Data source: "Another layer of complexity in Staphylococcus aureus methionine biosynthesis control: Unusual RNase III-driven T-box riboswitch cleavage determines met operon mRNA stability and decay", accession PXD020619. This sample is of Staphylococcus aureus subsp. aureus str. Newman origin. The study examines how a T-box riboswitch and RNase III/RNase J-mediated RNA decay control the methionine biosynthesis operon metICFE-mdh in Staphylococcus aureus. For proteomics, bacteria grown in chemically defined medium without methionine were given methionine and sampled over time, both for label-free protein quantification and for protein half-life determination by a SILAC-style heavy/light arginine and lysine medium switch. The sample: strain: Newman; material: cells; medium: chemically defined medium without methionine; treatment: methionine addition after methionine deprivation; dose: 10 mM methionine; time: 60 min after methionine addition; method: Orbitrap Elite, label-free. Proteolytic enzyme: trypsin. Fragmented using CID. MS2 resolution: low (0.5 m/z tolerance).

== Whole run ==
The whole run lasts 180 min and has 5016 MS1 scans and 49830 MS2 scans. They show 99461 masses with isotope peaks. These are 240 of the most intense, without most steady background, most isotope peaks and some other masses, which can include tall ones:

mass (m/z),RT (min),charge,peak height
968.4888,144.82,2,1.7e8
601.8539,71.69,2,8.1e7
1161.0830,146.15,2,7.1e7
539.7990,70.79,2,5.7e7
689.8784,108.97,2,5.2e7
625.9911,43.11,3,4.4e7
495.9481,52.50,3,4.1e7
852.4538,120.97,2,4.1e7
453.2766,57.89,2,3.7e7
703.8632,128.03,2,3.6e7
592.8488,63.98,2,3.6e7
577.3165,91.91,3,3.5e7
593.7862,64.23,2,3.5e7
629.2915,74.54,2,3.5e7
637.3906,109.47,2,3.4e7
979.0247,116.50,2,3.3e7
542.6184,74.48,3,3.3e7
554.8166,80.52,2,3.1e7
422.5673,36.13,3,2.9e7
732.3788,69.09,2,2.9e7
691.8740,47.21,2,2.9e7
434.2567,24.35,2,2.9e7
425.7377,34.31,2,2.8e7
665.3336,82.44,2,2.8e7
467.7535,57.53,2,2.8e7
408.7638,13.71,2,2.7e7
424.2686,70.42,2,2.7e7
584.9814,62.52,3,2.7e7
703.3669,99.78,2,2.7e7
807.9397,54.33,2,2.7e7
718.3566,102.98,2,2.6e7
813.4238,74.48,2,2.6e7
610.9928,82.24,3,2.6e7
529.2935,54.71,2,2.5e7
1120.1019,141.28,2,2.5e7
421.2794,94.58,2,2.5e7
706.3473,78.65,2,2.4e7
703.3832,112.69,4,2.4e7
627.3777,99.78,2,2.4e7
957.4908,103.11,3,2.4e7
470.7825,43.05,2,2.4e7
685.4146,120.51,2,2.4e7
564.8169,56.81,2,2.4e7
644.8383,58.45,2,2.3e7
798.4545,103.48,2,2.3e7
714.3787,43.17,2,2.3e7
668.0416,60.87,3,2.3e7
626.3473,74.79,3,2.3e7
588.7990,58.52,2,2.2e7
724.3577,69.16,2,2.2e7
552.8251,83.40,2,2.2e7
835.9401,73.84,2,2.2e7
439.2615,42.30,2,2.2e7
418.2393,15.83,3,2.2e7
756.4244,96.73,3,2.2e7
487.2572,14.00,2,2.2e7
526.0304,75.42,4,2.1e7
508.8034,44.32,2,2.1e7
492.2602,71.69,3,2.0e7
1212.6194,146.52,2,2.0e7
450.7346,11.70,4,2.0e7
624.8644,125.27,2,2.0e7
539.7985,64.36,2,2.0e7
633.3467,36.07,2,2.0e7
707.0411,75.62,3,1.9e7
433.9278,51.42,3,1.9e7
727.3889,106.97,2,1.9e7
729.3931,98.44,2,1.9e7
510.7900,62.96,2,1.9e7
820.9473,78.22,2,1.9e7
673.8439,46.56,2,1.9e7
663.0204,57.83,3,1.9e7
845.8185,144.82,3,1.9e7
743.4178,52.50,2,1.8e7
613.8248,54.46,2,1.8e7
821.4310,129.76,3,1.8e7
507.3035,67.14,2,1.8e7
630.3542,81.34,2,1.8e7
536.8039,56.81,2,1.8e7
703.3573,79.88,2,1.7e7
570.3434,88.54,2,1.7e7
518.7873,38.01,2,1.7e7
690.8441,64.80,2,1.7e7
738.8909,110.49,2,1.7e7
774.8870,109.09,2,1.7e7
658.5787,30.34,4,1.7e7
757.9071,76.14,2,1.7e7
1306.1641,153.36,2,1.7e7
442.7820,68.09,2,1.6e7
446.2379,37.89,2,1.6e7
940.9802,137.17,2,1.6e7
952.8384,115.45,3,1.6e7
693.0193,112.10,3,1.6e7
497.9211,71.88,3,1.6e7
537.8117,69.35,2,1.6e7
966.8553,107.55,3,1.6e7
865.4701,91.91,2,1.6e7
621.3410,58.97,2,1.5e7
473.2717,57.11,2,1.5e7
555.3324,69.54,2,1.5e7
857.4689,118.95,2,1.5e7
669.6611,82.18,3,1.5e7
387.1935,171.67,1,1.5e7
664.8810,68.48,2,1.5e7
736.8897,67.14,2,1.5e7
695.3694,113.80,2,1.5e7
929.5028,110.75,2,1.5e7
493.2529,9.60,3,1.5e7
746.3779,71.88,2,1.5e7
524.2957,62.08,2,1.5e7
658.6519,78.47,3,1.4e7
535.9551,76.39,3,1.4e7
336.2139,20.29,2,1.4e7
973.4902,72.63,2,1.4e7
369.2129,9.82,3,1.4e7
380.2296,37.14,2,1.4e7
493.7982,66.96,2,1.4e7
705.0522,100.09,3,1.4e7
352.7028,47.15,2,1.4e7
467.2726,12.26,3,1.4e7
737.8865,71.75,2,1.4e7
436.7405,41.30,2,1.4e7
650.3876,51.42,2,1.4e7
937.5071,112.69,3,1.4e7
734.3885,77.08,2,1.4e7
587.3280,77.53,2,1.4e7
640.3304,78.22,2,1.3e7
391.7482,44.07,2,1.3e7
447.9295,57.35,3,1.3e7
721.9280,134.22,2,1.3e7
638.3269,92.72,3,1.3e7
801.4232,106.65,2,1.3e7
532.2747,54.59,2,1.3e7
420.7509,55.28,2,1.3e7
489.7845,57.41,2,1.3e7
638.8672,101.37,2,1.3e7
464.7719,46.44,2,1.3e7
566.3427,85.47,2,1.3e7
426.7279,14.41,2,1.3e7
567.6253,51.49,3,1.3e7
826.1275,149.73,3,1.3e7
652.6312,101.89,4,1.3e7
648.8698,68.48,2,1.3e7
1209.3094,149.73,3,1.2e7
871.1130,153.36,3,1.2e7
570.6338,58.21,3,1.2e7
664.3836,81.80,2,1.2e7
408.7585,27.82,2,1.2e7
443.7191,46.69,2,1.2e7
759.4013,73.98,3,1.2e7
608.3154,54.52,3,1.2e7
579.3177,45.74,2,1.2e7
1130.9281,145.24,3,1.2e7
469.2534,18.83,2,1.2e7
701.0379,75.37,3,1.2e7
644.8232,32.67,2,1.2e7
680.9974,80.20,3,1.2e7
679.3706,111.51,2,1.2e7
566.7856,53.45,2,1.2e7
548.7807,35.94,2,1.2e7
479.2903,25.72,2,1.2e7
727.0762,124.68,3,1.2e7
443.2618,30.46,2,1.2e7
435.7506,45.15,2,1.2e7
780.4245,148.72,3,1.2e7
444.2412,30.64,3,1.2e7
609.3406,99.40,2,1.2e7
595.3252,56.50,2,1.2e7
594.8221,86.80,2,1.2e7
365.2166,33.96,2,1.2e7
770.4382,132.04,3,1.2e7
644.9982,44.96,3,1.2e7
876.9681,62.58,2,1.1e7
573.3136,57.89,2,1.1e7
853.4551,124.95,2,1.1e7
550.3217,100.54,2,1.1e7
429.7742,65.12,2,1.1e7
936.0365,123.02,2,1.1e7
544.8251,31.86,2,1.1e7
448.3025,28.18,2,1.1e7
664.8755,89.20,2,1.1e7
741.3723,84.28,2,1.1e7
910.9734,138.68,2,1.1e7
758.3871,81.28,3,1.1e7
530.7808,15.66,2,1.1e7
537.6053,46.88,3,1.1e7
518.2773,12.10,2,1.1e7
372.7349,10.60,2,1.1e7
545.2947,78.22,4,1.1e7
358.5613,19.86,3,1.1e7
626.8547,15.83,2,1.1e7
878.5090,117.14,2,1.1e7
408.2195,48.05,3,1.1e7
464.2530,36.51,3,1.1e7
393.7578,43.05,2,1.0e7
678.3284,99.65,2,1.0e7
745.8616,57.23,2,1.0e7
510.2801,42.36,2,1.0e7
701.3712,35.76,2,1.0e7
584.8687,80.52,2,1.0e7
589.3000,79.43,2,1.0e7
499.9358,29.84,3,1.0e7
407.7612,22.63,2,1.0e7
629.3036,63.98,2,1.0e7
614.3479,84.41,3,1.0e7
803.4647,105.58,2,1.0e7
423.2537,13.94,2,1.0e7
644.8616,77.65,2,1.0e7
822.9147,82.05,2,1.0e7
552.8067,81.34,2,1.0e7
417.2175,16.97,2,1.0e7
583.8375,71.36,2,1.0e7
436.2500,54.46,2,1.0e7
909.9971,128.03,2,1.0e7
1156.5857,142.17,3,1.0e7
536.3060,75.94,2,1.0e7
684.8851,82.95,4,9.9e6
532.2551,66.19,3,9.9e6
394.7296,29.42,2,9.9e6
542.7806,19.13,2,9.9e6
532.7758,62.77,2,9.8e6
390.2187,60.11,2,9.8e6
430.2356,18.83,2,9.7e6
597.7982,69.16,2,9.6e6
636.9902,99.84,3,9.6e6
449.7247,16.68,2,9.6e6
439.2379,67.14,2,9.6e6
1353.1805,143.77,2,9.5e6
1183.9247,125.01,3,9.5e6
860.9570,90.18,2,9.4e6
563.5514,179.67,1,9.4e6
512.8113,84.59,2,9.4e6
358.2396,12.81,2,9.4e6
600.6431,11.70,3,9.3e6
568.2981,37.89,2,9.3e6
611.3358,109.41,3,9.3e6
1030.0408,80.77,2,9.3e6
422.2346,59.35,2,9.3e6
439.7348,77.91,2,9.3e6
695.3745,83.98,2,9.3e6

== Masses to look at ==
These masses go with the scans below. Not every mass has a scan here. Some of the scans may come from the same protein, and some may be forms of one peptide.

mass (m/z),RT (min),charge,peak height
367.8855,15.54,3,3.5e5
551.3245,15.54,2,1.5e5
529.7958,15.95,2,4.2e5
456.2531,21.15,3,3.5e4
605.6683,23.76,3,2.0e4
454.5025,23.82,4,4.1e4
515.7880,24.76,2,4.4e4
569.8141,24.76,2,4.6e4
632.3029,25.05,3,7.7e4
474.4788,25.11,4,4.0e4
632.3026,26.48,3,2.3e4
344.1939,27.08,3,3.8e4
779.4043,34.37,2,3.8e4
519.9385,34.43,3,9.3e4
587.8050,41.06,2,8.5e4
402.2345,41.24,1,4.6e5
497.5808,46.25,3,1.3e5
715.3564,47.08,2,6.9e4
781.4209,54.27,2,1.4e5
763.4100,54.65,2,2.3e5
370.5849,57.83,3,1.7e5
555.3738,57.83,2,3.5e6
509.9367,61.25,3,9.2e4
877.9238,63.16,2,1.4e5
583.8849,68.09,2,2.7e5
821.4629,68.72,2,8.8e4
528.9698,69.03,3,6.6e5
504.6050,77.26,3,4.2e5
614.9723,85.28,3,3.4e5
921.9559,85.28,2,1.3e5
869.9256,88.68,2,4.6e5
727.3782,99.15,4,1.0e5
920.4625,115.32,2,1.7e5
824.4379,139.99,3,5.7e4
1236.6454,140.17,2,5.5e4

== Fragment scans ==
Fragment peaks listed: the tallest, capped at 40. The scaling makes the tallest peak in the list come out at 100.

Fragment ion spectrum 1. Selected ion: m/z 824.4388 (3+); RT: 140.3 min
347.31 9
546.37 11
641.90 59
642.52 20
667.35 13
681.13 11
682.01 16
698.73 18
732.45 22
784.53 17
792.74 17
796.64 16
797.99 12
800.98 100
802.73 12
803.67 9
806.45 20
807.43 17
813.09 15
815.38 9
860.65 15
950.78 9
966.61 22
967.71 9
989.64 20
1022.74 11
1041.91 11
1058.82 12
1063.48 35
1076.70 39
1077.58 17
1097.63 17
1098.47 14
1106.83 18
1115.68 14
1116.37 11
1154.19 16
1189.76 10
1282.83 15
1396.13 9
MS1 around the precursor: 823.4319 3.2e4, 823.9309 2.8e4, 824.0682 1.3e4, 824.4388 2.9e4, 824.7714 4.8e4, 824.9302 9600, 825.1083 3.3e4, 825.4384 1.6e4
Ranking:
  (+57.02)-LAGEGTVVTVLNAISEQDAQASIK (30%)
  LAGE(+57.02)GTVVTVLNAISEQDAQASIK (5%)
  other (65%)
Localization is not certain.
Labelled peaks, assuming the first:
y3 347.31
y5 546.37
b13 2+ 641.90
b7-H2O 667.35
b14 2+ 698.73
y7 732.45
b8 784.53
b16 2+ 806.45
y8 860.65
b10-H2O 966.61
b10-H2O isotope 967.71
y9 989.64
y20 2+ 1022.74
b21 2+ 1063.48
y10 1076.70
y10 isotope 1077.58
b11 1097.63
b11 isotope 1098.47
b22 2+ or y22-H2O 2+ 1106.83
y22 2+ 1115.68
b23-H2O 2+ 1154.19
y11 1189.76
b13 1282.83

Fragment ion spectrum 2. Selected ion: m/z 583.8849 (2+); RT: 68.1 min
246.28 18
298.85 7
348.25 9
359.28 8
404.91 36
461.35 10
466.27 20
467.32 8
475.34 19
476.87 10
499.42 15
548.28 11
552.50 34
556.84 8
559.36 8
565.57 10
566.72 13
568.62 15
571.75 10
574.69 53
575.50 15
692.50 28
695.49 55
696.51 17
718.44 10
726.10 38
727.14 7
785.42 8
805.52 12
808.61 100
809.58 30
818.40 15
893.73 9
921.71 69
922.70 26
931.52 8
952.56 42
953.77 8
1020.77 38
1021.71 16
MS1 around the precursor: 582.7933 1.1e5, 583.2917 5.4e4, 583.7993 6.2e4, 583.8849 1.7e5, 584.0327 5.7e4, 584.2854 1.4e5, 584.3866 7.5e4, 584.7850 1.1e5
Ranking:
  (+57.02)-RATIPVLIVK (65%)
  other (35%)
Labelled peaks:
y2 246.28
b5 2+ 298.85
y3 359.28
b7 2+ 404.91
b8 2+ 461.35
b4 499.42
parent-H2O 2+ 574.69
b6 695.49
b6 isotope 696.51
b7 808.61
b7 isotope 809.58
a8 893.73
b8 921.71
b8 isotope 922.70
b9 1020.77
b9 isotope 1021.71

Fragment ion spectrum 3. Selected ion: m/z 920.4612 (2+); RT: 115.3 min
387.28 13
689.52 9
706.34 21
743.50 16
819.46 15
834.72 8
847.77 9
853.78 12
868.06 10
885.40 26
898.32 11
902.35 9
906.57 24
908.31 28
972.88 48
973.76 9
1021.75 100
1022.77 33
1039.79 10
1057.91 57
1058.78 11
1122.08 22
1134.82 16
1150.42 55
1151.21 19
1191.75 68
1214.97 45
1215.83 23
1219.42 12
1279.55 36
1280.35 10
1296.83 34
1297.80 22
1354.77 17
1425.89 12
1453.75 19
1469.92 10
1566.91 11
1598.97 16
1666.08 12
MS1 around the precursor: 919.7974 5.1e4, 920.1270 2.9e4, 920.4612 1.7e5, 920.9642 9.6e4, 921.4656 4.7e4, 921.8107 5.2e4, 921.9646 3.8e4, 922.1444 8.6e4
Ranking:
  (+57.02)-ALEDYGIDYDQIIVR (50%)
  ALE(+57.02)DYGIDYDQIIVR (10%)
  other (40%)
Localization is not certain.
Labelled peaks, assuming the first:
y3 387.28
b6 706.34
y6 743.50
b7 819.46
y7 906.57
y8 1021.75
y8 isotope 1022.77
y9 1134.82
y10 1191.75
y11 1354.77
b12 1453.75
y12 1469.92
b13 1566.91
y13 1598.97

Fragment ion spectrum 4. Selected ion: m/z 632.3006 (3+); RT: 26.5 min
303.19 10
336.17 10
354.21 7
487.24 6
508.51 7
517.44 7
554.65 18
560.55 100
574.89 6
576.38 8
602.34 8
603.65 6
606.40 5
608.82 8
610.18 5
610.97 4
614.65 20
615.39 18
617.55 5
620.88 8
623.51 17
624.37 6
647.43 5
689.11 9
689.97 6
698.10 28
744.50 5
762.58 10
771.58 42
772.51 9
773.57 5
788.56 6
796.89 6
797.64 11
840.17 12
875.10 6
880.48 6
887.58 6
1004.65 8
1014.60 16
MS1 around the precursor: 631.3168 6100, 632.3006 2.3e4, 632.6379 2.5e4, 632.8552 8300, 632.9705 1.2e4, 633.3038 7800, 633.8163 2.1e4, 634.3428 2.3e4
Ranking:
  SEHFTYDKNQQVN(+0.98)GVK (95%)
Labelled peaks:
y3 303.19
b3-H2O 336.17
b3 354.21
y9 2+ 508.51
y5 517.44
y14 3+ 560.55
b5 602.34
y11 2+ 647.43
y12-H2O 2+ 689.11
y12 2+ 698.10
y13-H2O 2+ 762.58
y13 2+ 771.58
b13 2+ 796.89
y14 2+ 840.17
b15 2+ 875.10
b7 880.48
y8 887.58

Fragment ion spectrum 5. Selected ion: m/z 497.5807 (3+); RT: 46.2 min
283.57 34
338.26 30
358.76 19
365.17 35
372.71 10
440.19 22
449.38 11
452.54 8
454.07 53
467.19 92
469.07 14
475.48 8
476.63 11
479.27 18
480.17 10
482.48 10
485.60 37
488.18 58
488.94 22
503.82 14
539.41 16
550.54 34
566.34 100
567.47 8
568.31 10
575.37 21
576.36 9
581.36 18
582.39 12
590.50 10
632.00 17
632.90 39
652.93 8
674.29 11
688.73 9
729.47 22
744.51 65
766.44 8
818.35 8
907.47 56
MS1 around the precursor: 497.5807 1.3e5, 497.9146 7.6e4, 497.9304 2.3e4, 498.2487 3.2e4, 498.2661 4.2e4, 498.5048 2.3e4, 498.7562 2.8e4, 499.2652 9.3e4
Ranking:
  EGLKGGGYYVEYR (99%)
Labelled peaks:
y2 338.26
y5 2+ 365.17
b8-H2O 2+ 372.71
y3 467.19
y7 2+ 475.48
y8 2+ or b10-H2O 2+ 503.82
y4 566.34
y4 isotope 567.47
b11-H2O 2+ 568.31
b7-H2O 581.36
y11 2+ 652.93
y5 729.47

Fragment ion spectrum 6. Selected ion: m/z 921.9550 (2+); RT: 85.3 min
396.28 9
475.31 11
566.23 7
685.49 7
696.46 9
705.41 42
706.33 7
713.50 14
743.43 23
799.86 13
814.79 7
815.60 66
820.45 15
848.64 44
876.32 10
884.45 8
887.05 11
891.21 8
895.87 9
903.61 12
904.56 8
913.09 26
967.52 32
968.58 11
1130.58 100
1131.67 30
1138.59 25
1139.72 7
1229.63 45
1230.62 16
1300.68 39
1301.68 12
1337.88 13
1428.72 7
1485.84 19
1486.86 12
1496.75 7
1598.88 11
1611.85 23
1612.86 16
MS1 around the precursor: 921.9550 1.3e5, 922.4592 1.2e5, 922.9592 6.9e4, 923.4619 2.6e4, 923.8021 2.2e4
Ranking:
  FPLGQAVYFDTEKDGR (99%)
Labelled peaks:
y4 475.31
y9 2+ 566.23
a7 685.49
b7-NH3 696.46
y6 705.41
y6 isotope 706.33
b7 713.50
y13 2+ 743.43
y14 2+ 799.86
y7 820.45
y15 2+ 848.64
parent-H2O 2+ 913.09
y8 967.52
y8 isotope 968.58
y9 1130.58
y9 isotope 1131.67
b10 1138.59
b10 isotope 1139.72
y10 1229.63
y10 isotope 1230.62
y11 1300.68
y11 isotope 1301.68
y12 1428.72
y13 1485.84
y13 isotope 1486.86
b13 1496.75
y14 1598.88
b14 1611.85
b14 isotope 1612.86

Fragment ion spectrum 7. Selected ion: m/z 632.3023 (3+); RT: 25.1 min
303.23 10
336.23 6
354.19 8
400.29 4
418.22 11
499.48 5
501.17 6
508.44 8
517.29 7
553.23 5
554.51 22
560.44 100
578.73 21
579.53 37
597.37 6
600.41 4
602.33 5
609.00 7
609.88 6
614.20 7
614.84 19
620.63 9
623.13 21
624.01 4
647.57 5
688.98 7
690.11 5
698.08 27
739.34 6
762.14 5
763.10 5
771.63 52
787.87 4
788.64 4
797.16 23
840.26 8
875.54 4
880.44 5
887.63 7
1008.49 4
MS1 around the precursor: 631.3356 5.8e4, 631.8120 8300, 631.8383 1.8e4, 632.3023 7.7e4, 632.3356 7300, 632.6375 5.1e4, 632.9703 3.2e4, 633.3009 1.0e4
Same precursor as scan 4. Recurring here: scan 4's b13 2+, y3, y5, y9 2+, y11 2+, y12 2+, y13 2+ and y14 3+.
Ranking:
  SEHFTYDKNQQVN(+0.98)GVK (98%)
Labelled peaks:
y3 303.23
b3-H2O 336.23
b3 354.19
y4-H2O 400.29
y4 418.22
b4 501.17
y9 2+ 508.44
y5 517.29
y14-H2O 3+ 554.51
y14 3+ 560.44
b5 602.33
y11 2+ 647.57
y12 2+ 698.08
b12 2+ 739.34
y13 2+ 771.63
b13-H2O 2+ 787.87
b13 2+ 797.16
b7 880.44
b8 1008.49

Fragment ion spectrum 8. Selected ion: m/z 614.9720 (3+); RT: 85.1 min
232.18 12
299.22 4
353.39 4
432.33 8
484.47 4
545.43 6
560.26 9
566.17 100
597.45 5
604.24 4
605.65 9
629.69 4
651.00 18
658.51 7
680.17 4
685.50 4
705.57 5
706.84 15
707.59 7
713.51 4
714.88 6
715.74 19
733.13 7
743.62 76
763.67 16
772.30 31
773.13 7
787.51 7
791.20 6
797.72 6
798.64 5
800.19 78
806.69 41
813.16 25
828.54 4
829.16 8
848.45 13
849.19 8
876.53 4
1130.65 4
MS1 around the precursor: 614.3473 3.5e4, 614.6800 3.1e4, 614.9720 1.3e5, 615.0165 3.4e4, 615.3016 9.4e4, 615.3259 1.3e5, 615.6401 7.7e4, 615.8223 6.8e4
Same neutral mass as scan 6, in a different charge state and at about the same time. Shared peaks include scan 6's b7, y9, y13 2+, y14 2+ and y15 2+.
Ranking:
  FPLGQAVYFDTEKDGR (99%)
Labelled peaks:
y2 232.18
y6 2+ 353.39
y8 2+ 484.47
y9 2+ or y15 3+ 566.17
b6-NH3 597.45
y5 604.24
y11 2+ 651.00
b7 713.51
y12 2+ 714.88
y13 2+ 743.62
y14 2+ 800.19
b14 2+ 806.69
y15 2+ 848.45
b8 876.53
y9 1130.65

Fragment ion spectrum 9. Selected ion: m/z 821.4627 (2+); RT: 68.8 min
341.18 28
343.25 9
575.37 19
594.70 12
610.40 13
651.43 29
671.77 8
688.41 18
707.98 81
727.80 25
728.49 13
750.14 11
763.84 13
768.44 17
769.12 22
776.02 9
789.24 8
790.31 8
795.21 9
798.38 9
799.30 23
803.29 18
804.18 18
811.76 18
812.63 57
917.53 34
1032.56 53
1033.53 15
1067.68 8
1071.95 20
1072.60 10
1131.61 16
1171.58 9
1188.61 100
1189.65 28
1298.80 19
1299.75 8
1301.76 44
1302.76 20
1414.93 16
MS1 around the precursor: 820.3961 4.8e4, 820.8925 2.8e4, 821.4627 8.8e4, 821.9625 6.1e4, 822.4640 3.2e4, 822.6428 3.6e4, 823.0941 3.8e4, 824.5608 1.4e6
Ranking:
  NILLGVDTQLK(+57.02)NEK (50%)
  NILLGVDTQLKNE(+57.02)K (20%)
  other (30%)
Localization is not certain.
Labelled peaks, assuming the first:
b3 341.18
y4 575.37
b6 610.40
y11 2+ 651.43
y5 688.41
y12 2+ 707.98
parent-H2O 2+ 812.63
y7 917.53
y8 1032.56
y8 isotope 1033.53
b10 1067.68
y9 1131.61
y10-NH3 1171.58
y10 1188.61
y10 isotope 1189.65
y11 1301.76
y11 isotope 1302.76
y12 1414.93

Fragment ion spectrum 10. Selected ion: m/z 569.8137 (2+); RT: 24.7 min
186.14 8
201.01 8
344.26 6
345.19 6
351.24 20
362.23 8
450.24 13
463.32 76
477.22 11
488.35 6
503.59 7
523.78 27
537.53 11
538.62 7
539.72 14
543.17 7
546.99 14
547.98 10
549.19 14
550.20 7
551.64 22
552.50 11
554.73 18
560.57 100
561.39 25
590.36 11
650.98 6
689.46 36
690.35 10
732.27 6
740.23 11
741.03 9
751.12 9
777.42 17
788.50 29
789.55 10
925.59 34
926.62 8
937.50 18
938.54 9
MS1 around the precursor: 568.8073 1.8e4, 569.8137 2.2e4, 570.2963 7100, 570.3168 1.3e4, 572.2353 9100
Ranking:
  (+57.02)-GVHVVIDQSK (70%)
  other (30%)
Labelled peaks:
a2 186.14
y3-H2O 344.26
b3 351.24
y3 362.23
b4 450.24
y8 2+ 463.32
y4 477.22
parent-H2O 2+ 560.57
y5 590.36
y6 689.46
y6 isotope 690.35
b7 777.42
y7 788.50
y7 isotope 789.55
y8 925.59
y8 isotope 926.62

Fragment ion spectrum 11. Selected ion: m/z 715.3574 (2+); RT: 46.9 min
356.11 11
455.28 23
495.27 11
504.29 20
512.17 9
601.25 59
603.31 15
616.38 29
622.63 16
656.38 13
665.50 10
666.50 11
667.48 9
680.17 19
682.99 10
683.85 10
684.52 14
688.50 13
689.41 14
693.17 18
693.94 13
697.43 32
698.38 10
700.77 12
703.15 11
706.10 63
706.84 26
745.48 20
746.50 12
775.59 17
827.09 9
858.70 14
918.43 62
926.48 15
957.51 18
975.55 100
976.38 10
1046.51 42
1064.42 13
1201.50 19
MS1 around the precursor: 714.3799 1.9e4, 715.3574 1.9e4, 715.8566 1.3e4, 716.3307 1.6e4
Ranking:
  VVNAAGPW(+31.99)VDDVR (90%)
Labelled peaks:
b5 455.28
b6-NH3 495.27
y4 504.29
b6 512.17
y5 603.31
y11 2+ 616.38
parent-H2O 2+ 706.10
y7 918.43
b9 926.48
y8 975.55
y8 isotope 976.38
y9 1046.51

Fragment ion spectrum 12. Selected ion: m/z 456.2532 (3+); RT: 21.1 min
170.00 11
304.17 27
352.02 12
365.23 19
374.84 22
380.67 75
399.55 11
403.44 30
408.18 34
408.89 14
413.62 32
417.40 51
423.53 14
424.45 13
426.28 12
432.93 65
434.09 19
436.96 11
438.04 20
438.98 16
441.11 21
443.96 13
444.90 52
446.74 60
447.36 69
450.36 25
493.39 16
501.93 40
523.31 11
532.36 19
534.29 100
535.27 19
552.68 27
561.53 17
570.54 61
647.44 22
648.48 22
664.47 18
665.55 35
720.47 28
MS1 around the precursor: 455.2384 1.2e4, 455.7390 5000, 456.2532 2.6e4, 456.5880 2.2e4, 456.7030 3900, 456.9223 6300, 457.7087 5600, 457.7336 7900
Ranking:
  AGVHLNKLTEER (99%)
Labelled peaks:
y2 304.17
b4 365.23
y9 3+ 380.67
y10 3+ 413.62
b8 2+ 417.40
y11 3+ 432.93
y8 2+ 501.93
b10-H2O 2+ 523.31
b10 2+ 532.36
y4 534.29
y4 isotope 535.27
y9-H2O 2+ 561.53
y9 2+ 570.54
y5 647.44
y11 2+ 648.48
b7 720.47

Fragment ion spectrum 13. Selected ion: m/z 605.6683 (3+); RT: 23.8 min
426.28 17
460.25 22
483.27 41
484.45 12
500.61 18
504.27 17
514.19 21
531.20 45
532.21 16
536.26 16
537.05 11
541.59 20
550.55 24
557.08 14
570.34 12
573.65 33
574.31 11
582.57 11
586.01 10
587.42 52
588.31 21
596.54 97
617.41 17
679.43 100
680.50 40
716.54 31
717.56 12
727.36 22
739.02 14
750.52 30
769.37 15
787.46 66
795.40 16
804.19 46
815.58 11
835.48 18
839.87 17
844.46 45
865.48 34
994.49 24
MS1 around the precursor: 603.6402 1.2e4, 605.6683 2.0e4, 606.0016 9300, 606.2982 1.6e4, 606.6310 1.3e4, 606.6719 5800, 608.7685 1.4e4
Ranking:
  HANSGKYEIVVLSNRK (90%)
Labelled peaks:
b9 2+ 500.61
y4 504.27
b10 2+ 550.55
y5 617.41
y6 716.54
y6 isotope 717.56
y14 2+ 804.19
y7 815.58
y15 2+ 839.87

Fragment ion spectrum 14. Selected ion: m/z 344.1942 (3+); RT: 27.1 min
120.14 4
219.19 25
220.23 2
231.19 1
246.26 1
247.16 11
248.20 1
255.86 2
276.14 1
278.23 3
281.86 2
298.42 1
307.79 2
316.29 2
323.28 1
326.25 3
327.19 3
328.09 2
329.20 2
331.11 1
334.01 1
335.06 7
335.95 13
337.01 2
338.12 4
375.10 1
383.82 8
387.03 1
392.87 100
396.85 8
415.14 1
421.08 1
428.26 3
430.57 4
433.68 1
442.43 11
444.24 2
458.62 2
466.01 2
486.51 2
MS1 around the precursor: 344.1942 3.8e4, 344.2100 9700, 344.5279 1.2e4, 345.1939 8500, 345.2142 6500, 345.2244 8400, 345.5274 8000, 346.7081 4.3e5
Ranking:
  FVLGSVSH(+57.02)K (70%)
  other (30%)
Labelled peaks:
a2 219.19
b2 247.16
y5 2+ 307.79
y6 2+ 335.95
y7 2+ 392.87
y3 428.26
y8 2+ 442.43

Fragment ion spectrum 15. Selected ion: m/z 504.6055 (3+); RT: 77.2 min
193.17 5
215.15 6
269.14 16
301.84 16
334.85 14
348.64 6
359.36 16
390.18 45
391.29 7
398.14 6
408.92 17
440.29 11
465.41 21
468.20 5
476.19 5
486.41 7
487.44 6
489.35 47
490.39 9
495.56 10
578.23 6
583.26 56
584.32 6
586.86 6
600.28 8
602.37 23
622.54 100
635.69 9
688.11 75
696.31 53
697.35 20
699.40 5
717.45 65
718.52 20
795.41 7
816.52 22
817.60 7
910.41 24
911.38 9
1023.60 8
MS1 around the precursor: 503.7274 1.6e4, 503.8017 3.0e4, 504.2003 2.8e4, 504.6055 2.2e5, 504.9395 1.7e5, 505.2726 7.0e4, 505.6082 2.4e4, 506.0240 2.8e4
Ranking:
  HMAQDIVDLVSKR (99%)
Labelled peaks:
b2 269.14
y5 2+ 301.84
b6 2+ 348.64
y6 2+ 359.36
y3 390.18
y3 isotope 391.29
b7 2+ 398.14
y7 2+ 408.92
y8 2+ 465.41
b4 468.20
y4 489.35
y4 isotope 490.39
b5 583.26
y10 2+ 586.86
y5 602.37
y11 2+ 622.54
y12 2+ 688.11
b6 696.31
b6 isotope 697.35
y6-H2O 699.40
y6 717.45
y6 isotope 718.52
b7 795.41
y7 816.52
y7 isotope 817.60
b8 910.41
b8 isotope 911.38
b9 1023.60

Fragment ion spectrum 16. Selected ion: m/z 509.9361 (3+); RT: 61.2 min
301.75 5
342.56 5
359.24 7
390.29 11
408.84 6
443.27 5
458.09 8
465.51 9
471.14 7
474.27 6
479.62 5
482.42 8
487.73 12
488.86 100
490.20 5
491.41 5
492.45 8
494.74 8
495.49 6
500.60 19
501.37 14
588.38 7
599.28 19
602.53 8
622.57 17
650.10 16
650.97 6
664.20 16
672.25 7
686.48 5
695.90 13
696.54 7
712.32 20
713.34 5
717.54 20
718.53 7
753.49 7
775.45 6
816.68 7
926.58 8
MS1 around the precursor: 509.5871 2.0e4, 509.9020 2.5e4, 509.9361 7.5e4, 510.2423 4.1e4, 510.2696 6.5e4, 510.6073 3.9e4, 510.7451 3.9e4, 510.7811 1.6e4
Compared with scan 15, the neutral mass is about 15.99 Da heavier. Shared peaks include that scan's y5, y5 2+, y6, y6 2+, y7, y7 2+, y8 2+ and y11 2+. Moved by the same mass, divided by the ion's charge: that scan's b5 to 599.28, b6 to 712.32, b8 to 926.58, y12 2+ to 695.90.
Ranking:
  HM(+15.99)AQDIVDLVSKR (99%)
Labelled peaks:
y5 2+ 301.75
y6 2+ 359.24
y3 390.29
y7 2+ 408.84
y8 2+ 465.51
b5 599.28
y5 602.53
y11 2+ 622.57
y12 2+ 695.90
b6 712.32
b6 isotope 713.34
y6 717.54
y6 isotope 718.53
y7 816.68
b8 926.58

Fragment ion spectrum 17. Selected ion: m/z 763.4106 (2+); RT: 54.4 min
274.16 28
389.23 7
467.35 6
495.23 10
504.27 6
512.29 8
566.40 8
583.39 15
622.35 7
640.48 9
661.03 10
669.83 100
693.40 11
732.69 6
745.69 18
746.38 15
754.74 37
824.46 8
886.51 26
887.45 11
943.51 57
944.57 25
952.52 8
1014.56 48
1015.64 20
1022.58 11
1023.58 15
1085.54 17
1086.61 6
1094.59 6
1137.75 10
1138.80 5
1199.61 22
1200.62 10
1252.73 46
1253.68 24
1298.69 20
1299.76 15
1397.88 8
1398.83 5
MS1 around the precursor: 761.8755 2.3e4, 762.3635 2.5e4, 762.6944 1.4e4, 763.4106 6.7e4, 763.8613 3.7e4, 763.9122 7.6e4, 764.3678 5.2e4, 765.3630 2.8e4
Against scan 11, this peptide measures about 96.11 Da heavier. The peaks in common include that scan's y4. Shifted by that mass: that scan's b9 to 1022.58 (b10 here), y7 to 1014.56 (y9 here).
Ranking:
  KVVNAAGPWVDDVR (99%)
Labelled peaks:
y2 274.16
y3 389.23
b5-NH3 495.23
y4 504.27
b5 512.29
b6-NH3 566.40
b6 583.39
b7-H2O 622.35
b7 640.48
parent-H2O 2+ 754.74
y7 886.51
y7 isotope 887.45
y8 943.51
y8 isotope 944.57
y9 1014.56
y9 isotope 1015.64
b10 1022.58
y10 1085.54
y10 isotope 1086.61
b11 1137.75
b11 isotope 1138.80
y11 1199.61
y11 isotope 1200.62
b12 1252.73
b12 isotope 1253.68
y12 1298.69
y12 isotope 1299.76
y13 1397.88
y13 isotope 1398.83

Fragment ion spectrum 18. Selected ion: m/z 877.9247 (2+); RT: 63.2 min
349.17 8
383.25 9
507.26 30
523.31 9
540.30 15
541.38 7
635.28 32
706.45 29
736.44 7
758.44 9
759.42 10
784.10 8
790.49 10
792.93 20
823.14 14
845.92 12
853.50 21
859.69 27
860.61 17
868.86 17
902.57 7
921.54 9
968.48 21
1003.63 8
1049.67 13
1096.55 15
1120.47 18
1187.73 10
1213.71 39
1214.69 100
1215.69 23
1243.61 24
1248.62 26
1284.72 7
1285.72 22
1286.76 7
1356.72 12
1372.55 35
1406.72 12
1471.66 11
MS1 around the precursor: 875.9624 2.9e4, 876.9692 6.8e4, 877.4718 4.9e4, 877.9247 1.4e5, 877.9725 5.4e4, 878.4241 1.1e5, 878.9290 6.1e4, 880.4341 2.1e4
Ranking:
  VALVEM(+15.99)QDFAQGTSSR (99%)
Labelled peaks:
y3 349.17
b4 383.25
y5 507.26
y6 635.28
y7 706.45
y13 2+ 736.44
a7 759.42
y14-H2O 2+ 784.10
y14 2+ 792.93
y8 853.50
parent-H2O 2+ 868.86
b8 902.57
y9 968.48
b9 1049.67
y10 1096.55
b10 1120.47
y11 1243.61
b11 1248.62
y12 1372.55
b13 1406.72
y13 1471.66

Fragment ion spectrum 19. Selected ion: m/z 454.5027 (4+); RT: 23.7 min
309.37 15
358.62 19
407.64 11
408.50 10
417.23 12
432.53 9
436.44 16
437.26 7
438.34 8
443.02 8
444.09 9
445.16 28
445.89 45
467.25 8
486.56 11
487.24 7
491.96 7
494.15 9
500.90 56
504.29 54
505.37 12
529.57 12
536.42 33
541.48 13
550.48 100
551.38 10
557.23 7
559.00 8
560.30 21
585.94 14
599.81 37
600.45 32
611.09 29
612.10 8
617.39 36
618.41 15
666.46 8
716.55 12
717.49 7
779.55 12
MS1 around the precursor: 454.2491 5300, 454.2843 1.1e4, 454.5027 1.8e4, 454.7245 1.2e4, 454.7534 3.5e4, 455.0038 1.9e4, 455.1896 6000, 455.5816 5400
The same neutral mass as scan 13, in a different charge state and at about the same time. The peaks in common include scan 13's b9 2+, b10 2+, y4, y5 and y6.
Ranking:
  HANSGKYEIVVLSNRK (99%)
Labelled peaks:
y5 2+ 309.37
y3 417.23
b8 2+ 444.09
b5 467.25
y4-NH3 487.24
b9-H2O 2+ 491.96
b9 2+ 500.90
y4 504.29
y4 isotope 505.37
y9 2+ 529.57
y14 3+ 536.42
b10-H2O 2+ 541.48
b10 2+ 550.48
b15 3+ 557.23
y15 3+ 560.30
b11 2+ 599.81
y10 2+ 611.09
y5 617.39
y5 isotope 618.41
y6 716.55
y6 isotope 717.49

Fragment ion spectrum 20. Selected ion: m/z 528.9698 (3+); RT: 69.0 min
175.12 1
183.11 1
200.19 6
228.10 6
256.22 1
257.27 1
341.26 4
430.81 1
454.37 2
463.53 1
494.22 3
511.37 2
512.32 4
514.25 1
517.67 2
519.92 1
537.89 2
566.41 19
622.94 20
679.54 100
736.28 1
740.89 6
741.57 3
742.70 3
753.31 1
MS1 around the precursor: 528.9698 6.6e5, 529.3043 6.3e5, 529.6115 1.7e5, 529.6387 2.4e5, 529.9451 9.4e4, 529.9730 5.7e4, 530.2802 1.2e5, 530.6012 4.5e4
Ranking:
  NILLGVDTQLKNEK (90%)
Labelled peaks:
a2 200.19
b2 228.10
b3 341.26
b5-NH3 494.22
y10 2+ 566.41
y11 2+ 622.94
y12 2+ 679.54
y6-H2O 741.57

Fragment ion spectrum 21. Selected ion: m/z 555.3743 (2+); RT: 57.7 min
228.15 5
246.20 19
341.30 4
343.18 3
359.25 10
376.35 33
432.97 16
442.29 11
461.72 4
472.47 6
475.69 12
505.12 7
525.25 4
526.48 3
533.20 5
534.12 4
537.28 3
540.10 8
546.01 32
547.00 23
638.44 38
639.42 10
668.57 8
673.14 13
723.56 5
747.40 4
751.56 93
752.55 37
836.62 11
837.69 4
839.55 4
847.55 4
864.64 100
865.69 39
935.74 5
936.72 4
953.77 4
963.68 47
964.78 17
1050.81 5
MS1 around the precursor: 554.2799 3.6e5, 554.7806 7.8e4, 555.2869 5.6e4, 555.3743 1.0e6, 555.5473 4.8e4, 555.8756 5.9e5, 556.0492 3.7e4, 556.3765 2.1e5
Ranking:
  RATIPVLIVK (99%)
Labelled peaks:
b2 228.15
y2 246.20
y3-H2O 341.30
y3 359.25
b7 2+ 376.35
b8 2+ or y8-H2O 2+ 432.97
b4 442.29
y4 472.47
parent-H2O 2+ 546.01
b6 638.44
b6 isotope 639.42
y6 668.57
a7 723.56
b7 751.56
b7 isotope 752.55
a8 836.62
b8-NH3 847.55
b8 864.64
b8 isotope 865.69
y9 953.77
b9 963.68
b9 isotope 964.78

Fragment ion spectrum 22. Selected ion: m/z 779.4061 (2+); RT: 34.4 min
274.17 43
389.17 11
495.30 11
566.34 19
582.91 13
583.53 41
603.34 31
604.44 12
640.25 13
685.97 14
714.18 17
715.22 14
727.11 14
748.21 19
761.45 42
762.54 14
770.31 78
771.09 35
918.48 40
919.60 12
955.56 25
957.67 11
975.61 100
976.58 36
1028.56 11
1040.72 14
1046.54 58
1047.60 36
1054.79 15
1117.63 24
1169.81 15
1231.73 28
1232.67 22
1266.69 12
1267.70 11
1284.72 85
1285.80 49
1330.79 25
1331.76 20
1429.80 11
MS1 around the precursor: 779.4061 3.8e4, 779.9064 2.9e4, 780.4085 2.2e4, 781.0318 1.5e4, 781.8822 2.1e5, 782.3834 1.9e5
Relative to scan 17, this peptide measures about 31.99 Da heavier. The peaks in common include that scan's b6, b7, y2 and y3. Shifted by that mass: that scan's b10 to 1054.79, b11 to 1169.81, b12 to 1284.72, y7 to 918.48, y8 to 975.61.
Ranking:
  KVVNAAGPW(+31.99)VDDVR (90%)
Labelled peaks:
y2 274.17
y3 389.17
b5-NH3 495.30
b6-NH3 566.34
b6 583.53
y5 603.34
y5 isotope 604.44
b7 640.25
parent-H2O 2+ 770.31
y7 918.48
y7 isotope 919.60
b9 955.56
y8-H2O 957.67
y8 975.61
y8 isotope 976.58
y9-H2O 1028.56
y9 1046.54
y9 isotope 1047.60
b10 1054.79
y10 1117.63
b11 1169.81
y11 1231.73
y11 isotope 1232.67
b12-H2O 1266.69
b12 1284.72
b12 isotope 1285.80
y12 1330.79
y12 isotope 1331.76
y13 1429.80

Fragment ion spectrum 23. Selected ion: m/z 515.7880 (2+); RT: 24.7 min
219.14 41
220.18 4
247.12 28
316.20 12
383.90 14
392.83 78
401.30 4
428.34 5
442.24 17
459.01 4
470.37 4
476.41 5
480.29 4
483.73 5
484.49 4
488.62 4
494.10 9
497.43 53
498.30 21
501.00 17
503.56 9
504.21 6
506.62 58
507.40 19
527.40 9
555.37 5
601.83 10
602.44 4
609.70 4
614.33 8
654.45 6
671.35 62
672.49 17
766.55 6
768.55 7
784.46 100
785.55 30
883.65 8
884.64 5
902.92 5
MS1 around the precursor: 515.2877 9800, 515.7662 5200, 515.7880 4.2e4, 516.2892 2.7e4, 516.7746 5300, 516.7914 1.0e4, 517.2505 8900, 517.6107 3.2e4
Ranking:
  FVLGSVSH(+57.02)K (75%)
  other (25%)
Labelled peaks:
a2 219.14
b2 247.12
y7-H2O 2+ 383.90
y7 2+ 392.83
y3 428.34
y8 2+ 442.24
b5 504.21
parent-H2O 2+ 506.62
y4 527.40
y5 614.33
y6 671.35
y6 isotope 672.49
y7-H2O 766.55
y7 784.46
y7 isotope 785.55
y8 883.65
y8 isotope 884.64

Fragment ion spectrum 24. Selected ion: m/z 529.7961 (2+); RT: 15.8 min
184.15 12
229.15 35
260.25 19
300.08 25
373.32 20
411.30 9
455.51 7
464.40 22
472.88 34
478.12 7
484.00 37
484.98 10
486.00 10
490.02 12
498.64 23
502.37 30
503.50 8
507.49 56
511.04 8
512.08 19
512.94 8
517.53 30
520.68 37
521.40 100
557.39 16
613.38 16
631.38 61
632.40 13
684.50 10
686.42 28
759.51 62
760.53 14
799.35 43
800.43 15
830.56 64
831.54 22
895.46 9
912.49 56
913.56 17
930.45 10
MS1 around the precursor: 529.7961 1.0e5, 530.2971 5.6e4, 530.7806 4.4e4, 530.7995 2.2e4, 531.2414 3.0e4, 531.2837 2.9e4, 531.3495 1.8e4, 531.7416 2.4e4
Ranking:
  (+57.02)-GNAKEELLK (90%)
Labelled peaks:
b2 229.15
y2 260.25
b3 300.08
y3 373.32
b4-NH3 411.30
y8 2+ 472.88
y4 502.37
y4 isotope 503.50
parent-H2O 2+ 520.68
b5 557.39
y5-H2O 613.38
y5 631.38
y5 isotope 632.40
b6 686.42
y6 759.51
y6 isotope 760.53
b7 799.35
b7 isotope 800.43
y7 830.56
y7 isotope 831.54
b8-NH3 895.46
b8 912.49
b8 isotope 913.56

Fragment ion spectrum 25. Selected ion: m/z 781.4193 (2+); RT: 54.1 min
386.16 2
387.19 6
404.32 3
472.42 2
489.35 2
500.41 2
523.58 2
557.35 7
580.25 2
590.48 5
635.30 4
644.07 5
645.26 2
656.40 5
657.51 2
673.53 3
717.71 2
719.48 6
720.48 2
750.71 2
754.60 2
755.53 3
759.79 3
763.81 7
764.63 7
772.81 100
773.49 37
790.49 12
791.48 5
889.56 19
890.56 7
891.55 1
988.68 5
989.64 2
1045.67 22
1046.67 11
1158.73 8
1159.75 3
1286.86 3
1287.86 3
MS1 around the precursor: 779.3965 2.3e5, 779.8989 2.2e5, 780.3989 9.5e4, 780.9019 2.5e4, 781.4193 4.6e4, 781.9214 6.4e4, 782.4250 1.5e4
Ranking:
  QFQIGVVAETGKER (99%)
Labelled peaks:
b3-H2O 386.16
b3-NH3 387.19
b3 404.32
y4-NH3 472.42
b4-NH3 500.41
b5-NH3 557.35
y5 590.48
y12 2+ 644.07
b6-NH3 656.40
b6-NH3 isotope 657.51
b6 673.53
y13 2+ 717.71
y6 719.48
y6 isotope 720.48
b7-H2O 754.60
b7-NH3 755.53
parent-H2O 2+ 772.81
y7 790.49
y7 isotope 791.48
y8 889.56
y8 isotope 890.56
y9 988.68
y9 isotope 989.64
y10 1045.67
y10 isotope 1046.67
y11 1158.73
y11 isotope 1159.75
y12 1286.86
y12 isotope 1287.86

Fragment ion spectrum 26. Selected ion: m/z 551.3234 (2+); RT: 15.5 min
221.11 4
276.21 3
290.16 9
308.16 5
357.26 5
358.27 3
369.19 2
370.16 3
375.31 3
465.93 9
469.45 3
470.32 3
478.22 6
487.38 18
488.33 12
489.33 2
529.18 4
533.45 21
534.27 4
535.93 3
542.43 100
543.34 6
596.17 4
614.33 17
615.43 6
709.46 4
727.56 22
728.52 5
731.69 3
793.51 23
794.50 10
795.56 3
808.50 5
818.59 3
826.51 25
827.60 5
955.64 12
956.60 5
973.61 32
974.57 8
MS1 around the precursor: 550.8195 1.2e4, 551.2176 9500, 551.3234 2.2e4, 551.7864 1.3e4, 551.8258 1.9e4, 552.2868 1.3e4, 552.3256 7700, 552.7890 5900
Ranking:
  KFVLGSVSHK (99%)
Labelled peaks:
b2 276.21
b3-H2O 357.26
b3 375.31
y9 2+ 487.38
b4 488.33
b4 isotope 489.33
parent-H2O 2+ 542.43
y6 614.33
y7-H2O 709.46
y7 727.56
y7 isotope 728.52
y8-H2O 808.50
b8 818.59
y8 826.51
y8 isotope 827.60
b9 955.64
y9 973.61
y9 isotope 974.57

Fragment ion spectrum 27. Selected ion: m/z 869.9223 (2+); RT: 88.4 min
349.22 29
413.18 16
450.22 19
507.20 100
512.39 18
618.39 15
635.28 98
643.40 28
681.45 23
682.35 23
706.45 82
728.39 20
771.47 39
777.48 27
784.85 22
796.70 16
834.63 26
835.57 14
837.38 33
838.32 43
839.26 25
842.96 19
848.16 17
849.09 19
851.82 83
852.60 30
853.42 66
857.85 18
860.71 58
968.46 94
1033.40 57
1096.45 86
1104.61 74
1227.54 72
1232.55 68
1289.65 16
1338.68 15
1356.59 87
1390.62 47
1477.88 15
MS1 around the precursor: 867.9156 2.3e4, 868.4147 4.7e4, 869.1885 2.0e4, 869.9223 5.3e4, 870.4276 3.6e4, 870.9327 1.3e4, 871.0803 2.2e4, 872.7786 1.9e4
Compared with scan 18, this peptide measures about 16.00 Da lighter. The peaks in common include scan 18's y3, y5, y6, y7, y8, y9 and y10. Shifted by that mass: that scan's b9 to 1033.40, b10 to 1104.61, b11 to 1232.55, b13 to 1390.62, y11 to 1227.54.
Ranking:
  VALVEMQDFAQGTSSR (99%)
Labelled peaks:
y3 349.22
y4 450.22
y5 507.20
b5 512.39
y6-NH3 618.39
y6 635.28
b6 643.40
y7 706.45
y13 2+ 728.39
b7 771.47
y14 2+ 784.85
y8 853.42
parent-H2O 2+ 860.71
y9 968.46
b9 1033.40
y10 1096.45
b10 1104.61
y11 1227.54
b11 1232.55
b12 1289.65
y12-H2O 1338.68
y12 1356.59
b13 1390.62
b14 1477.88

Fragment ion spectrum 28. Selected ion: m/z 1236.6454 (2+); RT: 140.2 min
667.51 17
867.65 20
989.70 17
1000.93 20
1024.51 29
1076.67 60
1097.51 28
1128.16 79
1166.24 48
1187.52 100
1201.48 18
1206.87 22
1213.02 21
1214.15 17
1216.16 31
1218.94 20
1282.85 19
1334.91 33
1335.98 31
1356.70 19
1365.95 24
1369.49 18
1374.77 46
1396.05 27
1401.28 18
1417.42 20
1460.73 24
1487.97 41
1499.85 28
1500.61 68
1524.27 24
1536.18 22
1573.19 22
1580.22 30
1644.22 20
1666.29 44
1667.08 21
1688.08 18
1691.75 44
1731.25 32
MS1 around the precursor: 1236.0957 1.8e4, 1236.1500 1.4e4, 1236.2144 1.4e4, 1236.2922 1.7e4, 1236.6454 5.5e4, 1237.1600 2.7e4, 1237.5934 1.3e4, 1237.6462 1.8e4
Ranking:
  LADEGTVVTVLNAISEQDAQASIK (90%)
Labelled peaks:
y9 989.70
y10 1076.67
y13-H2O 1356.70
y13 1374.77
y14 1487.97
y16 1688.08

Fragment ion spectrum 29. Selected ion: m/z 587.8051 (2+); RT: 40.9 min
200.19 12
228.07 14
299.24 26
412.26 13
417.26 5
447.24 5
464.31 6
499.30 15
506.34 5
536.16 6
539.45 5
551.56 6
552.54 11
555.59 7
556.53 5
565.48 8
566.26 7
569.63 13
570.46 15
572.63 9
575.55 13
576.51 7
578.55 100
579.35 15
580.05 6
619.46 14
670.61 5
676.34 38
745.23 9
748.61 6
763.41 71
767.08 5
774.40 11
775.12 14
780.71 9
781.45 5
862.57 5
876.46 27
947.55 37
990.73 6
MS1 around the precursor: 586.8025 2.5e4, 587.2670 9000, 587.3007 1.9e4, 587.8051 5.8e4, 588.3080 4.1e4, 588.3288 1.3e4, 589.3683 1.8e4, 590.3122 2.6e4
Ranking:
  (+57.02)-GLAISGGDVGGSK (65%)
  other (35%)
Labelled peaks:
a2 200.19
b2 228.07
b3 299.24
b4 412.26
y5 447.24
b5 499.30
parent-H2O 2+ 578.55
y7 619.46
y8 676.34
y9 763.41
y10 876.46
y11 947.55

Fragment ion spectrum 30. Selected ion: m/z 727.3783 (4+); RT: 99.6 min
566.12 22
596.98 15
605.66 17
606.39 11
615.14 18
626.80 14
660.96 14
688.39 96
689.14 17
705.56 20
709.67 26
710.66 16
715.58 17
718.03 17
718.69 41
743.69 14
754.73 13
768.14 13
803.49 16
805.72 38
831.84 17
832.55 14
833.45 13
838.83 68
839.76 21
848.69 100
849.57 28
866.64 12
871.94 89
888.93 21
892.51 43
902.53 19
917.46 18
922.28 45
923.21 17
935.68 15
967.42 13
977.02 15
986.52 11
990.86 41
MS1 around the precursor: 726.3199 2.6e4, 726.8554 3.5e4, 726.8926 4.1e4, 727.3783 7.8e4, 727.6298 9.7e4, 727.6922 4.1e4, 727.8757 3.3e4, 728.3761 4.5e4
Ranking:
  GVHVVIDQSKFPLGQAVYFDTEKDGR with an M+1 precursor (95%)
Labelled peaks:
y9 2+ or y15 3+ 566.12
b6 605.66
y6 705.56
y13 2+ 743.69
y7-NH3 or b15 2+ 803.49
y21 3+ 805.72
y22 3+ or b16 2+ 838.83
b8 or y15 2+ 848.69
y23 3+ 871.94
b17 2+ 888.93
b24 3+ 892.51
y16 2+ 922.28
b9 935.68
y8 967.42

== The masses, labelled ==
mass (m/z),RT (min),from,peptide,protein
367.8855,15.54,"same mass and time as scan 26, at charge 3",KFVLGSVSHK,Universal stress protein family protein (A0A0H3K8R0)
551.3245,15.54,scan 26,KFVLGSVSHK,Universal stress protein family protein (A0A0H3K8R0)
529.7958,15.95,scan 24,(+57.02)-GNAKEELLK,Universal stress protein family protein (A0A0H3K8R0)
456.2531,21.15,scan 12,AGVHLNKLTEER,Universal stress protein family protein (A0A0H3K8R0)
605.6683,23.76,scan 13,HANSGKYEIVVLSNRK,Universal stress protein family protein (A0A0H3K8R0)
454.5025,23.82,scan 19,HANSGKYEIVVLSNRK,Universal stress protein family protein (A0A0H3K8R0)
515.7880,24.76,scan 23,FVLGSVSH(+57.02)K (uncertain),"Universal stress protein family protein (A0A0H3K8R0), if the peptide is right"
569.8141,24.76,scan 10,(+57.02)-GVHVVIDQSK (uncertain),"glpD, if the peptide is right"
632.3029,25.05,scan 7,SEHFTYDKNQQVN(+0.98)GVK,glpD
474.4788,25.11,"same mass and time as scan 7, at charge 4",SEHFTYDKNQQVN(+0.98)GVK,glpD
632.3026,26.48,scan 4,SEHFTYDKNQQVN(+0.98)GVK,glpD
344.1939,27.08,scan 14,FVLGSVSH(+57.02)K (uncertain),"Universal stress protein family protein (A0A0H3K8R0), if the peptide is right"
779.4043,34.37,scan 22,KVVNAAGPW(+31.99)VDDVR,glpD
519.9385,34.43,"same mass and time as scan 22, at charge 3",KVVNAAGPW(+31.99)VDDVR,glpD
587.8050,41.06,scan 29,(+57.02)-GLAISGGDVGGSK (uncertain),"glpD, if the peptide is right"
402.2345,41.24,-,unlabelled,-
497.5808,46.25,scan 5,EGLKGGGYYVEYR,glpD
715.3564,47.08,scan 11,VVNAAGPW(+31.99)VDDVR,glpD
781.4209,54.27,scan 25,QFQIGVVAETGKER,glpD
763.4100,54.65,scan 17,KVVNAAGPWVDDVR,glpD
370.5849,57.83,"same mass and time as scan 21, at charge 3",RATIPVLIVK,Universal stress protein family protein (A0A0H3K8R0)
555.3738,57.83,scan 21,RATIPVLIVK,Universal stress protein family protein (A0A0H3K8R0)
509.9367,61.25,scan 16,HM(+15.99)AQDIVDLVSKR,glpD
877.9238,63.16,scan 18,VALVEM(+15.99)QDFAQGTSSR,glpD
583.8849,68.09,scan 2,(+57.02)-RATIPVLIVK (uncertain),"Universal stress protein family protein (A0A0H3K8R0), if the peptide is right"
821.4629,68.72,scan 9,NILLGVDTQLK(+57.02)NEK (uncertain),"Universal stress protein family protein (A0A0H3K8R0), if the peptide is right"
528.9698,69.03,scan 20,NILLGVDTQLKNEK,Universal stress protein family protein (A0A0H3K8R0)
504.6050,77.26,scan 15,HMAQDIVDLVSKR,glpD
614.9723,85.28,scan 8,FPLGQAVYFDTEKDGR,glpD
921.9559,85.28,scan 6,FPLGQAVYFDTEKDGR,glpD
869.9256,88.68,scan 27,VALVEMQDFAQGTSSR,glpD
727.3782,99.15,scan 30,GVHVVIDQSKFPLGQAVYFDTEKDGR with an M+1 precursor,glpD
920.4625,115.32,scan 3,(+57.02)-ALEDYGIDYDQIIVR (uncertain),"Universal stress protein family protein (A0A0H3K8R0), if the peptide is right"
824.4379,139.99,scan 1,(+57.02)-LAGEGTVVTVLNAISEQDAQASIK (only a guess),"Universal stress protein family protein (A0A0H3K8R0), if the peptide is right"
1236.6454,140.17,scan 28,LADEGTVVTVLNAISEQDAQASIK,a variant or close relative of Universal stress protein family protein (A0A0H3K8R0)

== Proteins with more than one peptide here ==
- Scans 4, 5, 6, 7, 8, 11, 15, 16, 17, 18, 22, 25, 27 and 30: 9 peptides of Aerobic glycerol-3-phosphate dehydrogenase (glpD, Q99UH2). These scans cover residues 45-60, 74-87, 155-167, 194-209, 225-238, 254-279 and 381-393 of its 557 residues. Scans 10 and 29 may belong here too.
- Scans 12, 13, 19, 20, 21, 24, 26 and 28: 7 peptides of Universal stress protein family protein (NWMN_1600, A0A0H3K8R0) or of its close relatives. Scans 1, 2, 3, 9, 14 and 23 may belong here too.